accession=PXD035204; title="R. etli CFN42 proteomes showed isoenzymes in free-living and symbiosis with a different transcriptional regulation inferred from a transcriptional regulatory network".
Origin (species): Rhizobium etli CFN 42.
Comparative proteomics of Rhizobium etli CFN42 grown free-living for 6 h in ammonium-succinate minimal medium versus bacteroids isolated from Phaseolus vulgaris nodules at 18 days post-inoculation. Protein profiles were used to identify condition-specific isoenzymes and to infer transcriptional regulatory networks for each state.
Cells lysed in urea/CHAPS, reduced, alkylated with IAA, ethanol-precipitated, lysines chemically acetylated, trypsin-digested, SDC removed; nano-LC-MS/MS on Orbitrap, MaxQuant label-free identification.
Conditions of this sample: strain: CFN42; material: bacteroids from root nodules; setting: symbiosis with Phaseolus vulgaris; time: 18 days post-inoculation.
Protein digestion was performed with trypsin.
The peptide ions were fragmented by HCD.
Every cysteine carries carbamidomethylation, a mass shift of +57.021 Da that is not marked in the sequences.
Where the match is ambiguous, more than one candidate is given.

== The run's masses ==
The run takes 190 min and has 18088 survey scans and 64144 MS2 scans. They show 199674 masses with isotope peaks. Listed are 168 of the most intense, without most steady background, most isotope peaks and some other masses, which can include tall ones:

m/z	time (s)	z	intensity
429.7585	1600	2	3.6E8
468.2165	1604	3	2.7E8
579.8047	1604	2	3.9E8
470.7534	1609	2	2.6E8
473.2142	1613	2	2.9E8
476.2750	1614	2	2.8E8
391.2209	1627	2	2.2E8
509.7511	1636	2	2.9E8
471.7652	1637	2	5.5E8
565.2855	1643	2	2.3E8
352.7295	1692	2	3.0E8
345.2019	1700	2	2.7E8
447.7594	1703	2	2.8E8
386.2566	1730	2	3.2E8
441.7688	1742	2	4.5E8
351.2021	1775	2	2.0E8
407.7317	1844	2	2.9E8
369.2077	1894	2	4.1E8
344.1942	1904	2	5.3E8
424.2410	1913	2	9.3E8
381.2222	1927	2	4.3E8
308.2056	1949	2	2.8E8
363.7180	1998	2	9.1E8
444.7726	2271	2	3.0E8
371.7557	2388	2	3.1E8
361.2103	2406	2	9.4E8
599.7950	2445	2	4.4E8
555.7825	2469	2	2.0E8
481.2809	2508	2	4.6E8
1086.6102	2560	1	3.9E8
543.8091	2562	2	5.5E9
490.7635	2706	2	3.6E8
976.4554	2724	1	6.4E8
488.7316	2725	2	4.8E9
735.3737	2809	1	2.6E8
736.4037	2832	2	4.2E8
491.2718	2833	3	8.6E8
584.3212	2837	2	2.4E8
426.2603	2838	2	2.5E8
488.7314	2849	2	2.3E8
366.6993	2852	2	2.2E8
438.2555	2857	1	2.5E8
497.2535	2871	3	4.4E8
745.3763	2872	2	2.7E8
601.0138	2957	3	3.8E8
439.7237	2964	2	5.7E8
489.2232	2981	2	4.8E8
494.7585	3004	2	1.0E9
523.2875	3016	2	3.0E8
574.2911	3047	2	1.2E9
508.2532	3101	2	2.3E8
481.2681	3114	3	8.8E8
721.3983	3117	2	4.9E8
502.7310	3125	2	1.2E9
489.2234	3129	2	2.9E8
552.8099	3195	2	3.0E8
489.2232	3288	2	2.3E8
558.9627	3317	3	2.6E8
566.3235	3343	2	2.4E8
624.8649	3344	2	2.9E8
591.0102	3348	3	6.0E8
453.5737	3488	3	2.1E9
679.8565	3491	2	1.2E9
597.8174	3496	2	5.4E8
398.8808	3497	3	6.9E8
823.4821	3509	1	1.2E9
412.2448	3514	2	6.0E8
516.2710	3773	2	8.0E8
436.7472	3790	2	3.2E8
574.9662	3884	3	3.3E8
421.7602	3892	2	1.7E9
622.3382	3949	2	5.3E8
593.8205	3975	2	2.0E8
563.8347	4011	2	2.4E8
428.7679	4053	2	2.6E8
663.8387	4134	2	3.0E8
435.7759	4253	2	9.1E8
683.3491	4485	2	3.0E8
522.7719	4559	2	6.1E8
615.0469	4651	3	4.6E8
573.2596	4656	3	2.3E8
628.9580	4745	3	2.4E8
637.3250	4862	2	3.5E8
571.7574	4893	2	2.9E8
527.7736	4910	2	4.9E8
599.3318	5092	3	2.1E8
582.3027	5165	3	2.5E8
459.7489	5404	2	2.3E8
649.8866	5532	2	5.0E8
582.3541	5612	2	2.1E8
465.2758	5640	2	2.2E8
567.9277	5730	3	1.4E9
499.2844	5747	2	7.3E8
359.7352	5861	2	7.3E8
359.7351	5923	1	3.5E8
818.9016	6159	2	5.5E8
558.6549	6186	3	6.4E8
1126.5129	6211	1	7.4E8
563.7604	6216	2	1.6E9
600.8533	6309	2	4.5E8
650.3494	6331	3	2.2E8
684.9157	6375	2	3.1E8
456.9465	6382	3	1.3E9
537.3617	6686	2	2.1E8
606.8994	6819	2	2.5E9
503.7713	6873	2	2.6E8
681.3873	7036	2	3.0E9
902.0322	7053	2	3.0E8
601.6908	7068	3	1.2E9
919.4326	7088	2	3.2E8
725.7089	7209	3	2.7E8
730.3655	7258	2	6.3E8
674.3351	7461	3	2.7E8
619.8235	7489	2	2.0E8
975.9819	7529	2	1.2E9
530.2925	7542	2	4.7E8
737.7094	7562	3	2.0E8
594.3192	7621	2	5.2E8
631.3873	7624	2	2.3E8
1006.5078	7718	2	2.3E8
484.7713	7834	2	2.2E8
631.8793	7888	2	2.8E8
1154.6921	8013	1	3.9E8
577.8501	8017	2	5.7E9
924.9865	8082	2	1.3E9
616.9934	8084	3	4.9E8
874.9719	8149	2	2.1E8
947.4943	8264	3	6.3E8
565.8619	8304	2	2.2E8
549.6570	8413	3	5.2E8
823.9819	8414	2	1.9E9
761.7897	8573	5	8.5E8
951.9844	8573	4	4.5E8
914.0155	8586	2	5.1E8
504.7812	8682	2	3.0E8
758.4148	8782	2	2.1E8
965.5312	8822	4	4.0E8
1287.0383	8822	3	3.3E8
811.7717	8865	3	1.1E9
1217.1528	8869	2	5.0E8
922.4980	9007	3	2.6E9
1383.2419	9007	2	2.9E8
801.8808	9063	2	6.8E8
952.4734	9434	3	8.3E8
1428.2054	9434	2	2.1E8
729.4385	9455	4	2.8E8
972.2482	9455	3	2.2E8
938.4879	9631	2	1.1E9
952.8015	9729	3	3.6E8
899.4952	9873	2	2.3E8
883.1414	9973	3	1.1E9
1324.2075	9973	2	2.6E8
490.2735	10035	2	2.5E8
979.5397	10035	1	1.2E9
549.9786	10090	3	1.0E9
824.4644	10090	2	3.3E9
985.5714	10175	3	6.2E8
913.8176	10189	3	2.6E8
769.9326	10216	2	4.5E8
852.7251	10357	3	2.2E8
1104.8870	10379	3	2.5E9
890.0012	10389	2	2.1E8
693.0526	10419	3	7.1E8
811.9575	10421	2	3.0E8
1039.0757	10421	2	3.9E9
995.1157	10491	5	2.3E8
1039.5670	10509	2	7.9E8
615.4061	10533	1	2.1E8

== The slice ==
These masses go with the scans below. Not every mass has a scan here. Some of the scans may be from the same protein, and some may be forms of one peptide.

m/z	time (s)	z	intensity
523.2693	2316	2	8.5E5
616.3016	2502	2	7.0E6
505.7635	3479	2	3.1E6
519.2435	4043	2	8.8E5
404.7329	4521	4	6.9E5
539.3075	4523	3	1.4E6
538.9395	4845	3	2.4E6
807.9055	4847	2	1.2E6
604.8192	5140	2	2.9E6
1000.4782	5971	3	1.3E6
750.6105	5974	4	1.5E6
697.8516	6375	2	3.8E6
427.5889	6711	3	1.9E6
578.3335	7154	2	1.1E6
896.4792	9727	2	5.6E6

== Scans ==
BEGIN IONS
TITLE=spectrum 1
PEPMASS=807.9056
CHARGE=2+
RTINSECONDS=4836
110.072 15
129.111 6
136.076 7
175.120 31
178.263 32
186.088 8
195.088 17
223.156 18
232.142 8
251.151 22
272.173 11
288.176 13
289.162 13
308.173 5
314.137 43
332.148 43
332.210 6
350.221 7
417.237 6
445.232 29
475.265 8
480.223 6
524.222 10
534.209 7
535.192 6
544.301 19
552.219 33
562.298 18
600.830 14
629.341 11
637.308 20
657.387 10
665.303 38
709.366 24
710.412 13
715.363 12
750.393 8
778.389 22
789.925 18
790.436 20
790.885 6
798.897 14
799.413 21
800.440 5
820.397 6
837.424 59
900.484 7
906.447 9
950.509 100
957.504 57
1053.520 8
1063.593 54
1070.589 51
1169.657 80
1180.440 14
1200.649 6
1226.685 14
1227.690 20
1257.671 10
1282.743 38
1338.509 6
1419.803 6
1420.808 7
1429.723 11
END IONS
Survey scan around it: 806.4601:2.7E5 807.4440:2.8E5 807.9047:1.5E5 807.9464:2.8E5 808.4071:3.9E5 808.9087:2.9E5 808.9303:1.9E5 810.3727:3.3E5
Best match: GQGDGHIIQFSSVGGR (high, 99%)
From: Probable short-chain dehydrogenase protein (RHE_CH03007, Q2K5W2)
Peak annotations:
* 175.120 = y1
* 232.142 = y2
* 289.162 = y3
* 475.265 = y5
* 562.298 = y6
* 709.366 = y7
* 837.424 = y8
* 950.509 = y9
* 1063.593 = y10
* 1200.649 = y11
* 600.830 = y11 2+
* 1257.671 = y12
* 629.341 = y12 2+
* 1429.723 = y14
* 715.363 = y14 2+
* 186.088 = b2
* 552.219 = b6
* 665.303 = b7
* 778.389 = b8
* 906.447 = b9
* 1053.520 = b10
* 820.397 = y8-NH3
* 534.209 = b6-H2O
* 535.192 = b6-NH3
* 524.222 = a6
* 637.308 = a7
* 750.393 = a8
* 798.897 = precursor-H2O 2+
* 223.156 = int. HI-CO
* 251.151 = int. HI
* 308.173 = int. GHI
* 110.072 = Imm-H
Probable co-eluting peptide: GHHIVLGTPVEIADR [z=2] - b2 195.088, b3 332.148, b4 445.232, b5 544.301, b6 657.387, y8 900.484, y9 957.504, y10 1070.589, y11 1169.657, y12 1282.743, y13 1419.803

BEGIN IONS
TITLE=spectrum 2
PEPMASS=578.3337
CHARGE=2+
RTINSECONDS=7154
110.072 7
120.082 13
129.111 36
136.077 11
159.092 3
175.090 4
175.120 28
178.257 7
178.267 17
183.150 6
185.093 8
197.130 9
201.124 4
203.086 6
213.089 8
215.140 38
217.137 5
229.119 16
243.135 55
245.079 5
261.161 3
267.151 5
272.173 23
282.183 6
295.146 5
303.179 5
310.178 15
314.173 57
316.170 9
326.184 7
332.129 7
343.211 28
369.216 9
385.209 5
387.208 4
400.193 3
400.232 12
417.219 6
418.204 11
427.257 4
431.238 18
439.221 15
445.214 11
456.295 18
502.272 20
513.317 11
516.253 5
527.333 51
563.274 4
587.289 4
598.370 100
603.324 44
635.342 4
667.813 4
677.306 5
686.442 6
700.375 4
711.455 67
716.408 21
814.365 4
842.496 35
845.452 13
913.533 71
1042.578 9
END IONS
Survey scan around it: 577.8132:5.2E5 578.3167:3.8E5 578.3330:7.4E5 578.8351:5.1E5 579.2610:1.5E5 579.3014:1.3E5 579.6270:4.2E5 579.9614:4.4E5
Best match: LEAMLAAIPAR (high, 99%)
From: Hypothetical conserved protein (RHE_CH00747, Q2KC75)
Peak annotations:
* 175.120 = y1
* 343.211 = y3
* 456.295 = y4
* 527.333 = y5
* 598.370 = y6
* 711.455 = y7
* 842.496 = y8
* 913.533 = y9
* 1042.578 = y10
* 243.135 = b2
* 314.173 = b3
* 445.214 = b4
* 700.375 = b7
* 326.184 = y3-NH3
* 215.140 = a2
* 417.219 = a4
* 175.090 = int. AM-CO
* 203.086 = int. AM
* 282.183 = int. AIP
* 316.170 = int. AML
* 332.129 = int. EAM
* 387.208 = int. AMLA

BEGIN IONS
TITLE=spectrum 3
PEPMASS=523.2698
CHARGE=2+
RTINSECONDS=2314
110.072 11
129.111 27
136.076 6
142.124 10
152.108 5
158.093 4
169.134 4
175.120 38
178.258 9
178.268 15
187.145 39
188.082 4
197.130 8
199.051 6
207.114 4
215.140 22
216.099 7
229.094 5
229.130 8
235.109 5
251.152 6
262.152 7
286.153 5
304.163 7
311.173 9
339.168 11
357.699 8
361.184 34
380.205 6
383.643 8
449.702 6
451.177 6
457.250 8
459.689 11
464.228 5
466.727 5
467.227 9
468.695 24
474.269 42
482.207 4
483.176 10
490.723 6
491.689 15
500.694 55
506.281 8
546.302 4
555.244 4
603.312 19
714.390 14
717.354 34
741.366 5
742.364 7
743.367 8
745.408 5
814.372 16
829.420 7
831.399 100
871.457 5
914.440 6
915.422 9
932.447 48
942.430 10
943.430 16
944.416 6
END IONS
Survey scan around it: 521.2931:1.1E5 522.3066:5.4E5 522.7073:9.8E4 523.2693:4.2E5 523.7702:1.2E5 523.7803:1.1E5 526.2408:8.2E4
Best match: LTNNELGER (high, 99%)
From: Probable transcriptional regulator protein, AsnC family (RHE_CH01744, Q2K9E7)
Peak annotations:
* 175.120 = y1
* 304.163 = y2
* 361.184 = y3
* 474.269 = y4
* 603.312 = y5
* 717.354 = y6
* 831.399 = y7
* 932.447 = y8
* 466.727 = y8 2+
* 215.140 = b2
* 158.093 = y1-NH3
* 286.153 = y2-H2O
* 814.372 = y7-NH3
* 914.440 = y8-H2O
* 915.422 = y8-NH3
* 197.130 = b2-H2O
* 311.173 = b3-H2O
* 555.244 = b5-NH3
* 187.145 = a2
* 216.099 = int. TN
* 229.094 = int. NN

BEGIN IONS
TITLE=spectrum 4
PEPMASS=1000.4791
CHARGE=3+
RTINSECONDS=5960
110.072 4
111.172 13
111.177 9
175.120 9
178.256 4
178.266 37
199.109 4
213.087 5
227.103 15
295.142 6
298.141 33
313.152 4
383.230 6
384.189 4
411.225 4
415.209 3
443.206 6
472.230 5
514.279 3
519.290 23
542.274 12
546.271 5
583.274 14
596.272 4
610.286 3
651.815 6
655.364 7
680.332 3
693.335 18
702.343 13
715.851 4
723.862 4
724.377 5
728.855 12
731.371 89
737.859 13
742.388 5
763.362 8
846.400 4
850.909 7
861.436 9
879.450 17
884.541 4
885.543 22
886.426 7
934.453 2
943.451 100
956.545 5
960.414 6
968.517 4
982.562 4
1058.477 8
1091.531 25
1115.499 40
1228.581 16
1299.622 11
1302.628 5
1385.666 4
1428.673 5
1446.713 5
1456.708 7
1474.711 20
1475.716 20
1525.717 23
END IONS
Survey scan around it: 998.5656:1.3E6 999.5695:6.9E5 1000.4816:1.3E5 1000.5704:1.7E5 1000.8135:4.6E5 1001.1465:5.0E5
Best match: FASHVLSHPDPNTAPEAIGDPDPDSAVSR (high, 99%)
From: DNA polymerase III delta prime subunit protein (holB, Q2K894)
Peak annotations:
* 175.120 = y1
* 519.290 = y5
* 731.371 = y7
* 846.400 = y8
* 943.451 = y9
* 472.230 = y9 2+
* 1058.477 = y10
* 1115.499 = y11
* 1228.581 = y12
* 1299.622 = y13
* 1428.673 = y14
* 1525.717 = y15
* 763.362 = y15 2+
* 443.206 = b4
* 542.274 = b5
* 655.364 = b6
* 742.388 = b7
* 879.450 = b8
* 1091.531 = b10
* 546.271 = b10 2+
* 1302.628 = b12
* 651.815 = b12 2+
* 702.343 = b13 2+
* 1474.711 = b14
* 737.859 = b14 2+
* 850.909 = b16 2+
* 886.426 = b17 2+
* 724.377 = b7-H2O
* 861.436 = b8-H2O
* 1385.666 = b13-H2O
* 693.335 = b13-H2O 2+
* 1456.708 = b14-H2O
* 728.855 = b14-H2O 2+
* 934.453 = b18-NH3 2+
* 415.209 = a4
* 514.279 = a5
* 1446.713 = a14
* 199.109 = int. PE-CO
* 213.087 = int. PD
* 227.103 = int. PE
* 295.142 = int. PNT-H2O
* 298.141 = int. APE
* 313.152 = int. PNT
* 384.189 = int. PNTA
* 411.225 = int. PEAI
* 583.274 = int. PEAIGD
* 596.272 = int. PDPNTA
* 610.286 = int. PNTAPE
* 110.072 = Imm-H
* 1475.716 = b14 iso1

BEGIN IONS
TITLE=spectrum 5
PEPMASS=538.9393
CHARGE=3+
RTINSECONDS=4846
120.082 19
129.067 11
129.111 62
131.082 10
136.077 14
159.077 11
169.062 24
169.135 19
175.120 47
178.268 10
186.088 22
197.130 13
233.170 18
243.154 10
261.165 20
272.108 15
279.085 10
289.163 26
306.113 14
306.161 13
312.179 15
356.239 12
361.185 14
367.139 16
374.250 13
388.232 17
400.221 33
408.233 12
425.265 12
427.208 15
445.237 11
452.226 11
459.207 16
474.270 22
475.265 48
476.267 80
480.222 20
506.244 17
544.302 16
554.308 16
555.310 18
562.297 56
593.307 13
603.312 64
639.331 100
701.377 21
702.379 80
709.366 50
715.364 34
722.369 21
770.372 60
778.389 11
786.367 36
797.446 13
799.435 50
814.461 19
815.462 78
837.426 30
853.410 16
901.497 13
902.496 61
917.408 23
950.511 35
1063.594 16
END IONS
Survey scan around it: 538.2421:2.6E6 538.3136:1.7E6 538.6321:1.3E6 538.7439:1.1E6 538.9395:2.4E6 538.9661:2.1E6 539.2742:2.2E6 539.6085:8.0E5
Same neutral mass as scan 1, at another charge and at about the same time. The peaks in common include scan 1's y3, y5, y6, y7, y8, y9, y10 and y14 2+.
Best match: GQGDGHIIQFSSVGGR (high, 99%)
From: Probable short-chain dehydrogenase protein (RHE_CH03007, Q2K5W2)
Peak annotations:
* 175.120 = y1
* 289.163 = y3
* 388.232 = y4
* 475.265 = y5
* 562.297 = y6
* 709.366 = y7
* 837.426 = y8
* 950.511 = y9
* 1063.594 = y10
* 715.364 = y14 2+
* 186.088 = b2
* 778.389 = b8
* 169.062 = b2-NH3
* 367.139 = int. GDGH
* 120.082 = Imm-F
Probable co-eluting peptide: ASM[Oxidation]MYGLMR [z=2] - b2 159.077, b3 306.113, y2 306.161, y4 476.267, y5 639.331, y6 770.372, y7 917.408

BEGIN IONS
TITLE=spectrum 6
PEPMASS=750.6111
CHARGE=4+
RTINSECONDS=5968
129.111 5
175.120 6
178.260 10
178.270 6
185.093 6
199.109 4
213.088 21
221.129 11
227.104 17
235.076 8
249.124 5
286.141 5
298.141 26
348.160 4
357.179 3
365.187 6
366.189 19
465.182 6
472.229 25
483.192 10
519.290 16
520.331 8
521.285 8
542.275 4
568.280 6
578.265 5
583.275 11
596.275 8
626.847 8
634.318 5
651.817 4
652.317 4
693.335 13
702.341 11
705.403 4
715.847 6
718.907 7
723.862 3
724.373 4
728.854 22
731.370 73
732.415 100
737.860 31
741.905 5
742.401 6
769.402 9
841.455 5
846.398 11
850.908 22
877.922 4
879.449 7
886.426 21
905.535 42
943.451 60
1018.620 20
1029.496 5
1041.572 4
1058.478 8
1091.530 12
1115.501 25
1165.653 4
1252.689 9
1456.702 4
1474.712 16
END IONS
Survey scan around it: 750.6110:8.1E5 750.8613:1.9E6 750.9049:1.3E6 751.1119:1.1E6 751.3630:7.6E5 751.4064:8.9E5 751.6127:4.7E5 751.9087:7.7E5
The same neutral mass as scan 4, at another charge and at about the same time. The peaks in common include scan 4's y1, y5, y7, y8, y9, y9 2+, y10 and y11.
Best match: FASHVLSHPDPNTAPEAIGDPDPDSAVSR (high, 99%)
From: DNA polymerase III delta prime subunit protein (holB, Q2K894)
Peak annotations:
* 175.120 = y1
* 519.290 = y5
* 634.318 = y6
* 731.370 = y7
* 366.189 = y7 2+
* 846.398 = y8
* 943.451 = y9
* 472.229 = y9 2+
* 1058.478 = y10
* 1115.501 = y11
* 542.275 = b5
* 879.449 = b8
* 1091.530 = b10
* 651.817 = b12 2+
* 702.341 = b13 2+
* 1474.712 = b14
* 737.860 = b14 2+
* 850.908 = b16 2+
* 886.426 = b17 2+
* 357.179 = y7-H2O 2+
* 693.335 = b13-H2O 2+
* 1456.702 = b14-H2O
* 728.854 = b14-H2O 2+
* 185.093 = int. PD-CO
* 199.109 = int. PE-CO
* 213.088 = int. PD
* 227.104 = int. PE
* 286.141 = int. IGD
* 298.141 = int. APE
* 583.275 = int. PEAIGD
* 652.317 = b12 2+ iso1

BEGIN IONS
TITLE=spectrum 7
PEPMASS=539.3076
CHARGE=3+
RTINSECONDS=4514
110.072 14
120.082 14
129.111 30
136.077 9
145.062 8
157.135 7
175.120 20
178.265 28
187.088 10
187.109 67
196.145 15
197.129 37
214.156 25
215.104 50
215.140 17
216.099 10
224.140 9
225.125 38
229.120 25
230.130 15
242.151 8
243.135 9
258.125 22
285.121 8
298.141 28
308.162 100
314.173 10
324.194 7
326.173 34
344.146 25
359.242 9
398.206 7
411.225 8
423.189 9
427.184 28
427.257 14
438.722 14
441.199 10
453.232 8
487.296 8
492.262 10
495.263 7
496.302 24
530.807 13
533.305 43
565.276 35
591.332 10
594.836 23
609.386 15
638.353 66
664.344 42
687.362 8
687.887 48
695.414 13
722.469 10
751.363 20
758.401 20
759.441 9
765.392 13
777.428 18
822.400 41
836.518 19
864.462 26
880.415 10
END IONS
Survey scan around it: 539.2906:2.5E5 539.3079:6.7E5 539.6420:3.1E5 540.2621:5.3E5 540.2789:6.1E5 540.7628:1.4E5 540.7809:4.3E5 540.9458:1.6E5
Best match: QIVSGASHNLLHLAR (high, 99%)
From: DNA polymerase III delta prime subunit protein (holB, Q2K894)
Peak annotations:
* 175.120 = y1
* 359.242 = y3
* 496.302 = y4
* 609.386 = y5
* 722.469 = y6
* 836.518 = y7
* 487.296 = y8 2+
* 530.807 = y9 2+
* 594.836 = y11 2+
* 638.353 = y12 2+
* 687.887 = y13 2+
* 242.151 = b2
* 224.140 = b2-H2O
* 225.125 = b2-NH3
* 324.194 = b3-NH3
* 411.225 = b4-NH3
* 438.722 = b9-H2O 2+
* 495.263 = b10-H2O 2+
* 214.156 = a2
* 533.305 = precursor-H2O 3+
* 216.099 = int. SGA
* 110.072 = Imm-H

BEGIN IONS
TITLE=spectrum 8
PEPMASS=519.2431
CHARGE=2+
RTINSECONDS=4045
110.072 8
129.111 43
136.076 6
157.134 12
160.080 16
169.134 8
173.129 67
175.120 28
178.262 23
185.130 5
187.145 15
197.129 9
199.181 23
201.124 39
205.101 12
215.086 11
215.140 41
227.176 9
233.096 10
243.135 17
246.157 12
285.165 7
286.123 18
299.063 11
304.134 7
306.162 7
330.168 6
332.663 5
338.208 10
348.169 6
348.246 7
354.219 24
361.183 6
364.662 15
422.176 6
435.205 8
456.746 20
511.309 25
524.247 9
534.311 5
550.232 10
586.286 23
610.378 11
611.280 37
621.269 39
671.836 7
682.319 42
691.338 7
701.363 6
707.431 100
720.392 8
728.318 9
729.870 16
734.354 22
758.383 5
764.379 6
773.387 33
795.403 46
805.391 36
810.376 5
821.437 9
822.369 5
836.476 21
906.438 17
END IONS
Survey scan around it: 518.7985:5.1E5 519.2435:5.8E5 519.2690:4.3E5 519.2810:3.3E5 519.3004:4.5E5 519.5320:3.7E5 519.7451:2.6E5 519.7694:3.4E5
Best match: MTAIADEMR (high, 99%)
From: Hypothetical conserved protein (RHE_CH00747, Q2KC75)
Peak annotations:
* 175.120 = y1
* 306.162 = y2
* 435.205 = y3
* 550.232 = y4
* 621.269 = y5
* 734.354 = y6
* 805.391 = y7
* 906.438 = y8
* 233.096 = b2
* 304.134 = b3
* 215.086 = b2-H2O
* 286.123 = b3-H2O
* 205.101 = a2

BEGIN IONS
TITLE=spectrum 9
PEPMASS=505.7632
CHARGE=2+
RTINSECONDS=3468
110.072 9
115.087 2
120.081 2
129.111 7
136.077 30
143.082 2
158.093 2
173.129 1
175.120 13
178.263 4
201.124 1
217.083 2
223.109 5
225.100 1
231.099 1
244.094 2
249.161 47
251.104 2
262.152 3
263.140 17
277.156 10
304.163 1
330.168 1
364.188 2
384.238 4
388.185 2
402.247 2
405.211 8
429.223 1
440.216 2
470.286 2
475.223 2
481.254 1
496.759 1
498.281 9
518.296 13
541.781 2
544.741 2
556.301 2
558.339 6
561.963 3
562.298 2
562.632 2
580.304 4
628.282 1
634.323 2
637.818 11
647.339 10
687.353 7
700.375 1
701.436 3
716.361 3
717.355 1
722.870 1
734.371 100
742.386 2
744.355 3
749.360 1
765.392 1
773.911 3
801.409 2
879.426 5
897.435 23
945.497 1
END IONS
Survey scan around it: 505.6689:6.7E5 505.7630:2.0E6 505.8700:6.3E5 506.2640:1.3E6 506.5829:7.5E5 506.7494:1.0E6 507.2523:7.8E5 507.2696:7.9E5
Best match: LYSEITER (high, 99%)
From: DNA polymerase III delta prime subunit protein (holB, Q2K894)
Peak annotations:
* 175.120 = y1
* 304.163 = y2
* 405.211 = y3
* 518.296 = y4
* 647.339 = y5
* 734.371 = y6
* 897.435 = y7
* 277.156 = b2
* 364.188 = b3
* 158.093 = y1-NH3
* 388.185 = y3-NH3
* 716.361 = y6-H2O
* 879.426 = y7-H2O
* 440.216 = y7-H2O 2+
* 475.223 = b4-H2O
* 249.161 = a2
* 496.759 = precursor-H2O 2+
* 217.083 = int. SE
* 223.109 = int. YS-CO
* 231.099 = int. TE
* 251.104 = int. YS
* 330.168 = int. SEI
* 136.077 = Imm-Y

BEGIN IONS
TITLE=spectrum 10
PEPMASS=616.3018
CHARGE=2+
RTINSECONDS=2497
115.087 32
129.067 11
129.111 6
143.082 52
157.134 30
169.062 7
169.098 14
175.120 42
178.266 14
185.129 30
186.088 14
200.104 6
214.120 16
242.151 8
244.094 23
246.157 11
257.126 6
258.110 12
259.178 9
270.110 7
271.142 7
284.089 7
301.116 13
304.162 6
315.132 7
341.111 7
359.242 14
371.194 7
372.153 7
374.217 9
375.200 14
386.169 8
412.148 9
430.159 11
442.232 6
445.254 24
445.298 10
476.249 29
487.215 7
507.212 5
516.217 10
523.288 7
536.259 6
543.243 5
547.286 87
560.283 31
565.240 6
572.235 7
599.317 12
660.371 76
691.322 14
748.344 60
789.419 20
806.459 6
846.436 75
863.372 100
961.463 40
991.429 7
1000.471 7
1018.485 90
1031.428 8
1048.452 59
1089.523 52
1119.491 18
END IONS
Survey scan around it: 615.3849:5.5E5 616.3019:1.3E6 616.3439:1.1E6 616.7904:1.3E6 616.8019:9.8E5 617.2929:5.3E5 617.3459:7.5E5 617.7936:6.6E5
Best match: AAAGDGEIATAER (high, 99%)
From: DNA polymerase III delta prime subunit protein (holB, Q2K894)
Peak annotations:
* 175.120 = y1
* 304.162 = y2
* 375.200 = y3
* 476.249 = y4
* 547.286 = y5
* 660.371 = y6
* 789.419 = y7
* 846.436 = y8
* 961.463 = y9
* 1018.485 = y10
* 1089.523 = y11
* 143.082 = b2
* 214.120 = b3
* 271.142 = b4
* 386.169 = b5
* 572.235 = b7
* 1000.471 = y10-H2O
* 536.259 = y11-H2O 2+
* 115.087 = a2
* 129.067 = int. AG
* 157.134 = int. IA-CO
* 185.129 = int. IA
* 200.104 = int. AAG
* 244.094 = int. AGD
* 301.116 = int. AGDG
* 315.132 = int. AAGD
* 371.194 = int. GEIA

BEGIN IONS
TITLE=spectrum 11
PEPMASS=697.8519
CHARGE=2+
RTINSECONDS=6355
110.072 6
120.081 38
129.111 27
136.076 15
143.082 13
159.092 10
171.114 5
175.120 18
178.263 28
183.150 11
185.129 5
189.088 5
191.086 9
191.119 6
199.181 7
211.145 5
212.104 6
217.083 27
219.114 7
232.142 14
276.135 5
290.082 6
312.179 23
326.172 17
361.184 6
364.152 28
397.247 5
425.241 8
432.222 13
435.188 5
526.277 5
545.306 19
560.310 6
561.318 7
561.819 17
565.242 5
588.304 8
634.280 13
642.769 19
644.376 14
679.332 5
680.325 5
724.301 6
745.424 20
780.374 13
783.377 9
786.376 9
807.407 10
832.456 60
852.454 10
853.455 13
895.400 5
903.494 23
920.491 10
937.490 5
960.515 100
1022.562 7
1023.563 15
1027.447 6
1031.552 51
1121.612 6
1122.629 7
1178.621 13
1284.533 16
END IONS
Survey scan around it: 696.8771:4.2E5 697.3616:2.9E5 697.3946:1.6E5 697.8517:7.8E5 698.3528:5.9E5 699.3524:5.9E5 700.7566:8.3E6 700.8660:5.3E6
Best match: TDFAGASTVLAEGR (high, 99%)
From: Probable short-chain dehydrogenase protein (RHE_CH03007, Q2K5W2)
Peak annotations:
* 175.120 = y1
* 232.142 = y2
* 361.184 = y3
* 432.222 = y4
* 545.306 = y5
* 644.376 = y6
* 745.424 = y7
* 832.456 = y8
* 903.494 = y9
* 960.515 = y10
* 1031.552 = y11
* 1178.621 = y12
* 217.083 = b2
* 364.152 = b3
* 435.188 = b4
* 189.088 = a2
* 185.129 = int. LA
* 191.119 = int. FA-CO
* 219.114 = int. FA
* 276.135 = int. FAG
* 120.081 = Imm-F

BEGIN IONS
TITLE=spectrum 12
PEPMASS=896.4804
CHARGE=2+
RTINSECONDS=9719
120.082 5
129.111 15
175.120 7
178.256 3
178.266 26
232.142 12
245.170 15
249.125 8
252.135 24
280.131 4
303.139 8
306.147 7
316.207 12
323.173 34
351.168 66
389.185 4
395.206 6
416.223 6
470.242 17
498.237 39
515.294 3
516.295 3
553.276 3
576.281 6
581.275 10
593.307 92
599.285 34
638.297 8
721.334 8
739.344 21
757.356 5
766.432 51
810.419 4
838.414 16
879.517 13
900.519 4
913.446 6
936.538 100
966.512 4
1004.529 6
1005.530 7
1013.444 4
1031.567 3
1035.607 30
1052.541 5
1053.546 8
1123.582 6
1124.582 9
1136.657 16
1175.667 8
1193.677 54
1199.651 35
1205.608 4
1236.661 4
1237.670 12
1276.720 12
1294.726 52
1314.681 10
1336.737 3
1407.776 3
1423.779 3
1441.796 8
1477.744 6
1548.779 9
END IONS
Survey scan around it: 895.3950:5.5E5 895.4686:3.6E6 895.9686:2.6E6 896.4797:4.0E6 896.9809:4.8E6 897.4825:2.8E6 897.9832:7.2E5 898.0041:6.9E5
Best match: ALAEAVLASGDYLVATAR selected as M+1 (very low, 30%) or GM[Oxidation]FARGALAAARWIAGR selected as M+1 (very low, 5%)
From: Probable short-chain dehydrogenase protein (RHE_CH03007, Q2K5W2), if the peptide is right
Peak annotations (first sequence):
* 175.120 = y1
* 1052.541 = y10
* 1123.582 = y11
* 1236.661 = y12
* 553.276 = y11-H2O 2+
* 1053.546 = y10 iso1
* 1124.582 = y11 iso1
* 1237.670 = y12 iso1

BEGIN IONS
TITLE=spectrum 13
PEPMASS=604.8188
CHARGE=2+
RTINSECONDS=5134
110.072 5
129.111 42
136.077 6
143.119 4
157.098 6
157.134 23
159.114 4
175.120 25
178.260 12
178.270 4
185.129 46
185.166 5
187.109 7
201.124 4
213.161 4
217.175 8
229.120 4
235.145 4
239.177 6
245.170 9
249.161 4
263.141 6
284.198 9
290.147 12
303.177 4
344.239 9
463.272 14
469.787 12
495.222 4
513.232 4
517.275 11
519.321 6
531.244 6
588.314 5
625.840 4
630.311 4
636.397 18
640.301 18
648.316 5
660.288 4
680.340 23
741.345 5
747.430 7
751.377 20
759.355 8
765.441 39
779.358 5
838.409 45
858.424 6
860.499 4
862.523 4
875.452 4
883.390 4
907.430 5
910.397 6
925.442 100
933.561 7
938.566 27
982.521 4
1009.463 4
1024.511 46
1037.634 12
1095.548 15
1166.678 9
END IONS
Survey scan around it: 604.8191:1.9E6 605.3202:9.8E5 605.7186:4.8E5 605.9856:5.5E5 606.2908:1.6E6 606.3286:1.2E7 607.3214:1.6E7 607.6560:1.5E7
Best match: LAVSSAYNLDR (high, 99%)
From: DNA polymerase III delta prime subunit protein (holB, Q2K894)
Peak annotations:
* 175.120 = y1
* 290.147 = y2
* 517.275 = y4
* 680.340 = y5
* 751.377 = y6
* 838.409 = y7
* 925.442 = y8
* 1024.511 = y9
* 1095.548 = y10
* 185.129 = b2
* 284.198 = b3
* 907.430 = y8-H2O
* 157.134 = a2
* 159.114 = int. VS-CO
* 187.109 = int. VS
* 201.124 = int. LD-CO
* 229.120 = int. LD
* 136.077 = Imm-Y

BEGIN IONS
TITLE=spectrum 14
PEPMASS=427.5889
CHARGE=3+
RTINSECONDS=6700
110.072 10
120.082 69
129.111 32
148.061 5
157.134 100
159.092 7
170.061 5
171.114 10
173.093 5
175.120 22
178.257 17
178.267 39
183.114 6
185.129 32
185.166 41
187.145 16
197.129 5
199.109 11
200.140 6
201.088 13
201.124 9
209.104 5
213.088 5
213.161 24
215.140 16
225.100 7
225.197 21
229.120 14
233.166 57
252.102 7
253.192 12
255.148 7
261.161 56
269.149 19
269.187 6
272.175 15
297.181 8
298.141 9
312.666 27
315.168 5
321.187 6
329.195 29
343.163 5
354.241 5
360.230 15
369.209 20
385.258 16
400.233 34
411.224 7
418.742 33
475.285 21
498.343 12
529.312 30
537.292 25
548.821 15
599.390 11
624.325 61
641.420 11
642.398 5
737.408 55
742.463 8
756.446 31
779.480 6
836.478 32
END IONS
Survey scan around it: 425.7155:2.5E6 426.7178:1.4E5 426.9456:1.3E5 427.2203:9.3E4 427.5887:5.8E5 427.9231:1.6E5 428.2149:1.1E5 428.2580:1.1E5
Best match: ALFLVLSHAPGR (high, 98%)
From: DNA polymerase III delta prime subunit protein (holB, Q2K894)
Peak annotations:
* 175.120 = y1
* 329.195 = y3
* 400.233 = y4
* 537.292 = y5
* 269.149 = y5 2+
* 624.325 = y6
* 312.666 = y6 2+
* 737.408 = y7
* 369.209 = y7 2+
* 836.478 = y8
* 418.742 = y8 2+
* 475.285 = y9 2+
* 548.821 = y10 2+
* 185.129 = b2
* 157.134 = a2
* 183.114 = int. LS-H2O
* 185.166 = int. LV-CO
* 201.124 = int. LS
* 209.104 = int. HA
* 213.161 = int. LV
* 225.100 = int. SH
* 233.166 = int. LF-CO
* 261.161 = int. LF
* 360.230 = int. FLV
* 110.072 = Imm-H
* 120.082 = Imm-F

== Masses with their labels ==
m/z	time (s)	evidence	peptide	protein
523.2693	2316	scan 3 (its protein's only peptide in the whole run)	LTNNELGER	Probable transcriptional regulator protein, AsnC family (Q2K9E7) (rests on one peptide)
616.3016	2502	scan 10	AAAGDGEIATAER	holB
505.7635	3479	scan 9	LYSEITER	holB
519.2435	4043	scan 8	MTAIADEMR	Hypothetical conserved protein (Q2KC75)
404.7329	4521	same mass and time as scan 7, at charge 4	QIVSGASHNLLHLAR	holB
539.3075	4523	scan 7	QIVSGASHNLLHLAR	holB
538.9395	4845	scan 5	GQGDGHIIQFSSVGGR	Probable short-chain dehydrogenase protein (Q2K5W2)
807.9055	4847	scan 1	GQGDGHIIQFSSVGGR	Probable short-chain dehydrogenase protein (Q2K5W2)
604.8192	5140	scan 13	LAVSSAYNLDR	holB
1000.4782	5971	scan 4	FASHVLSHPDPNTAPEAIGDPDPDSAVSR	holB
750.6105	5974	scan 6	FASHVLSHPDPNTAPEAIGDPDPDSAVSR	holB
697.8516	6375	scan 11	TDFAGASTVLAEGR	Probable short-chain dehydrogenase protein (Q2K5W2)
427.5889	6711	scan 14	ALFLVLSHAPGR	holB
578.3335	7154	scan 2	LEAMLAAIPAR	Hypothetical conserved protein (Q2KC75)
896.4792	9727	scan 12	ALAEAVLASGDYLVATAR selected as M+1 (only a guess)	Probable short-chain dehydrogenase protein (Q2K5W2), if the peptide is right

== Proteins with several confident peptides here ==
- Scans 1, 5 and 11: 2 peptides of Probable short-chain dehydrogenase protein (RHE_CH03007, Q2K5W2). These scans cover residues 124-139 and 183-196 of its 290 residues. Scan 12 may belong here too.
- Scans 2 and 8: 2 peptides of Hypothetical conserved protein (RHE_CH00747, Q2KC75). These scans cover residues 69-79 and 254-262 of its 267 residues.
- Scans 4, 6, 7, 9, 10, 13 and 14: 6 peptides of DNA polymerase III delta prime subunit protein (holB, Q2K894). These scans cover residues 61-104, 168-179, 291-303 and 307-325 of its 341 residues.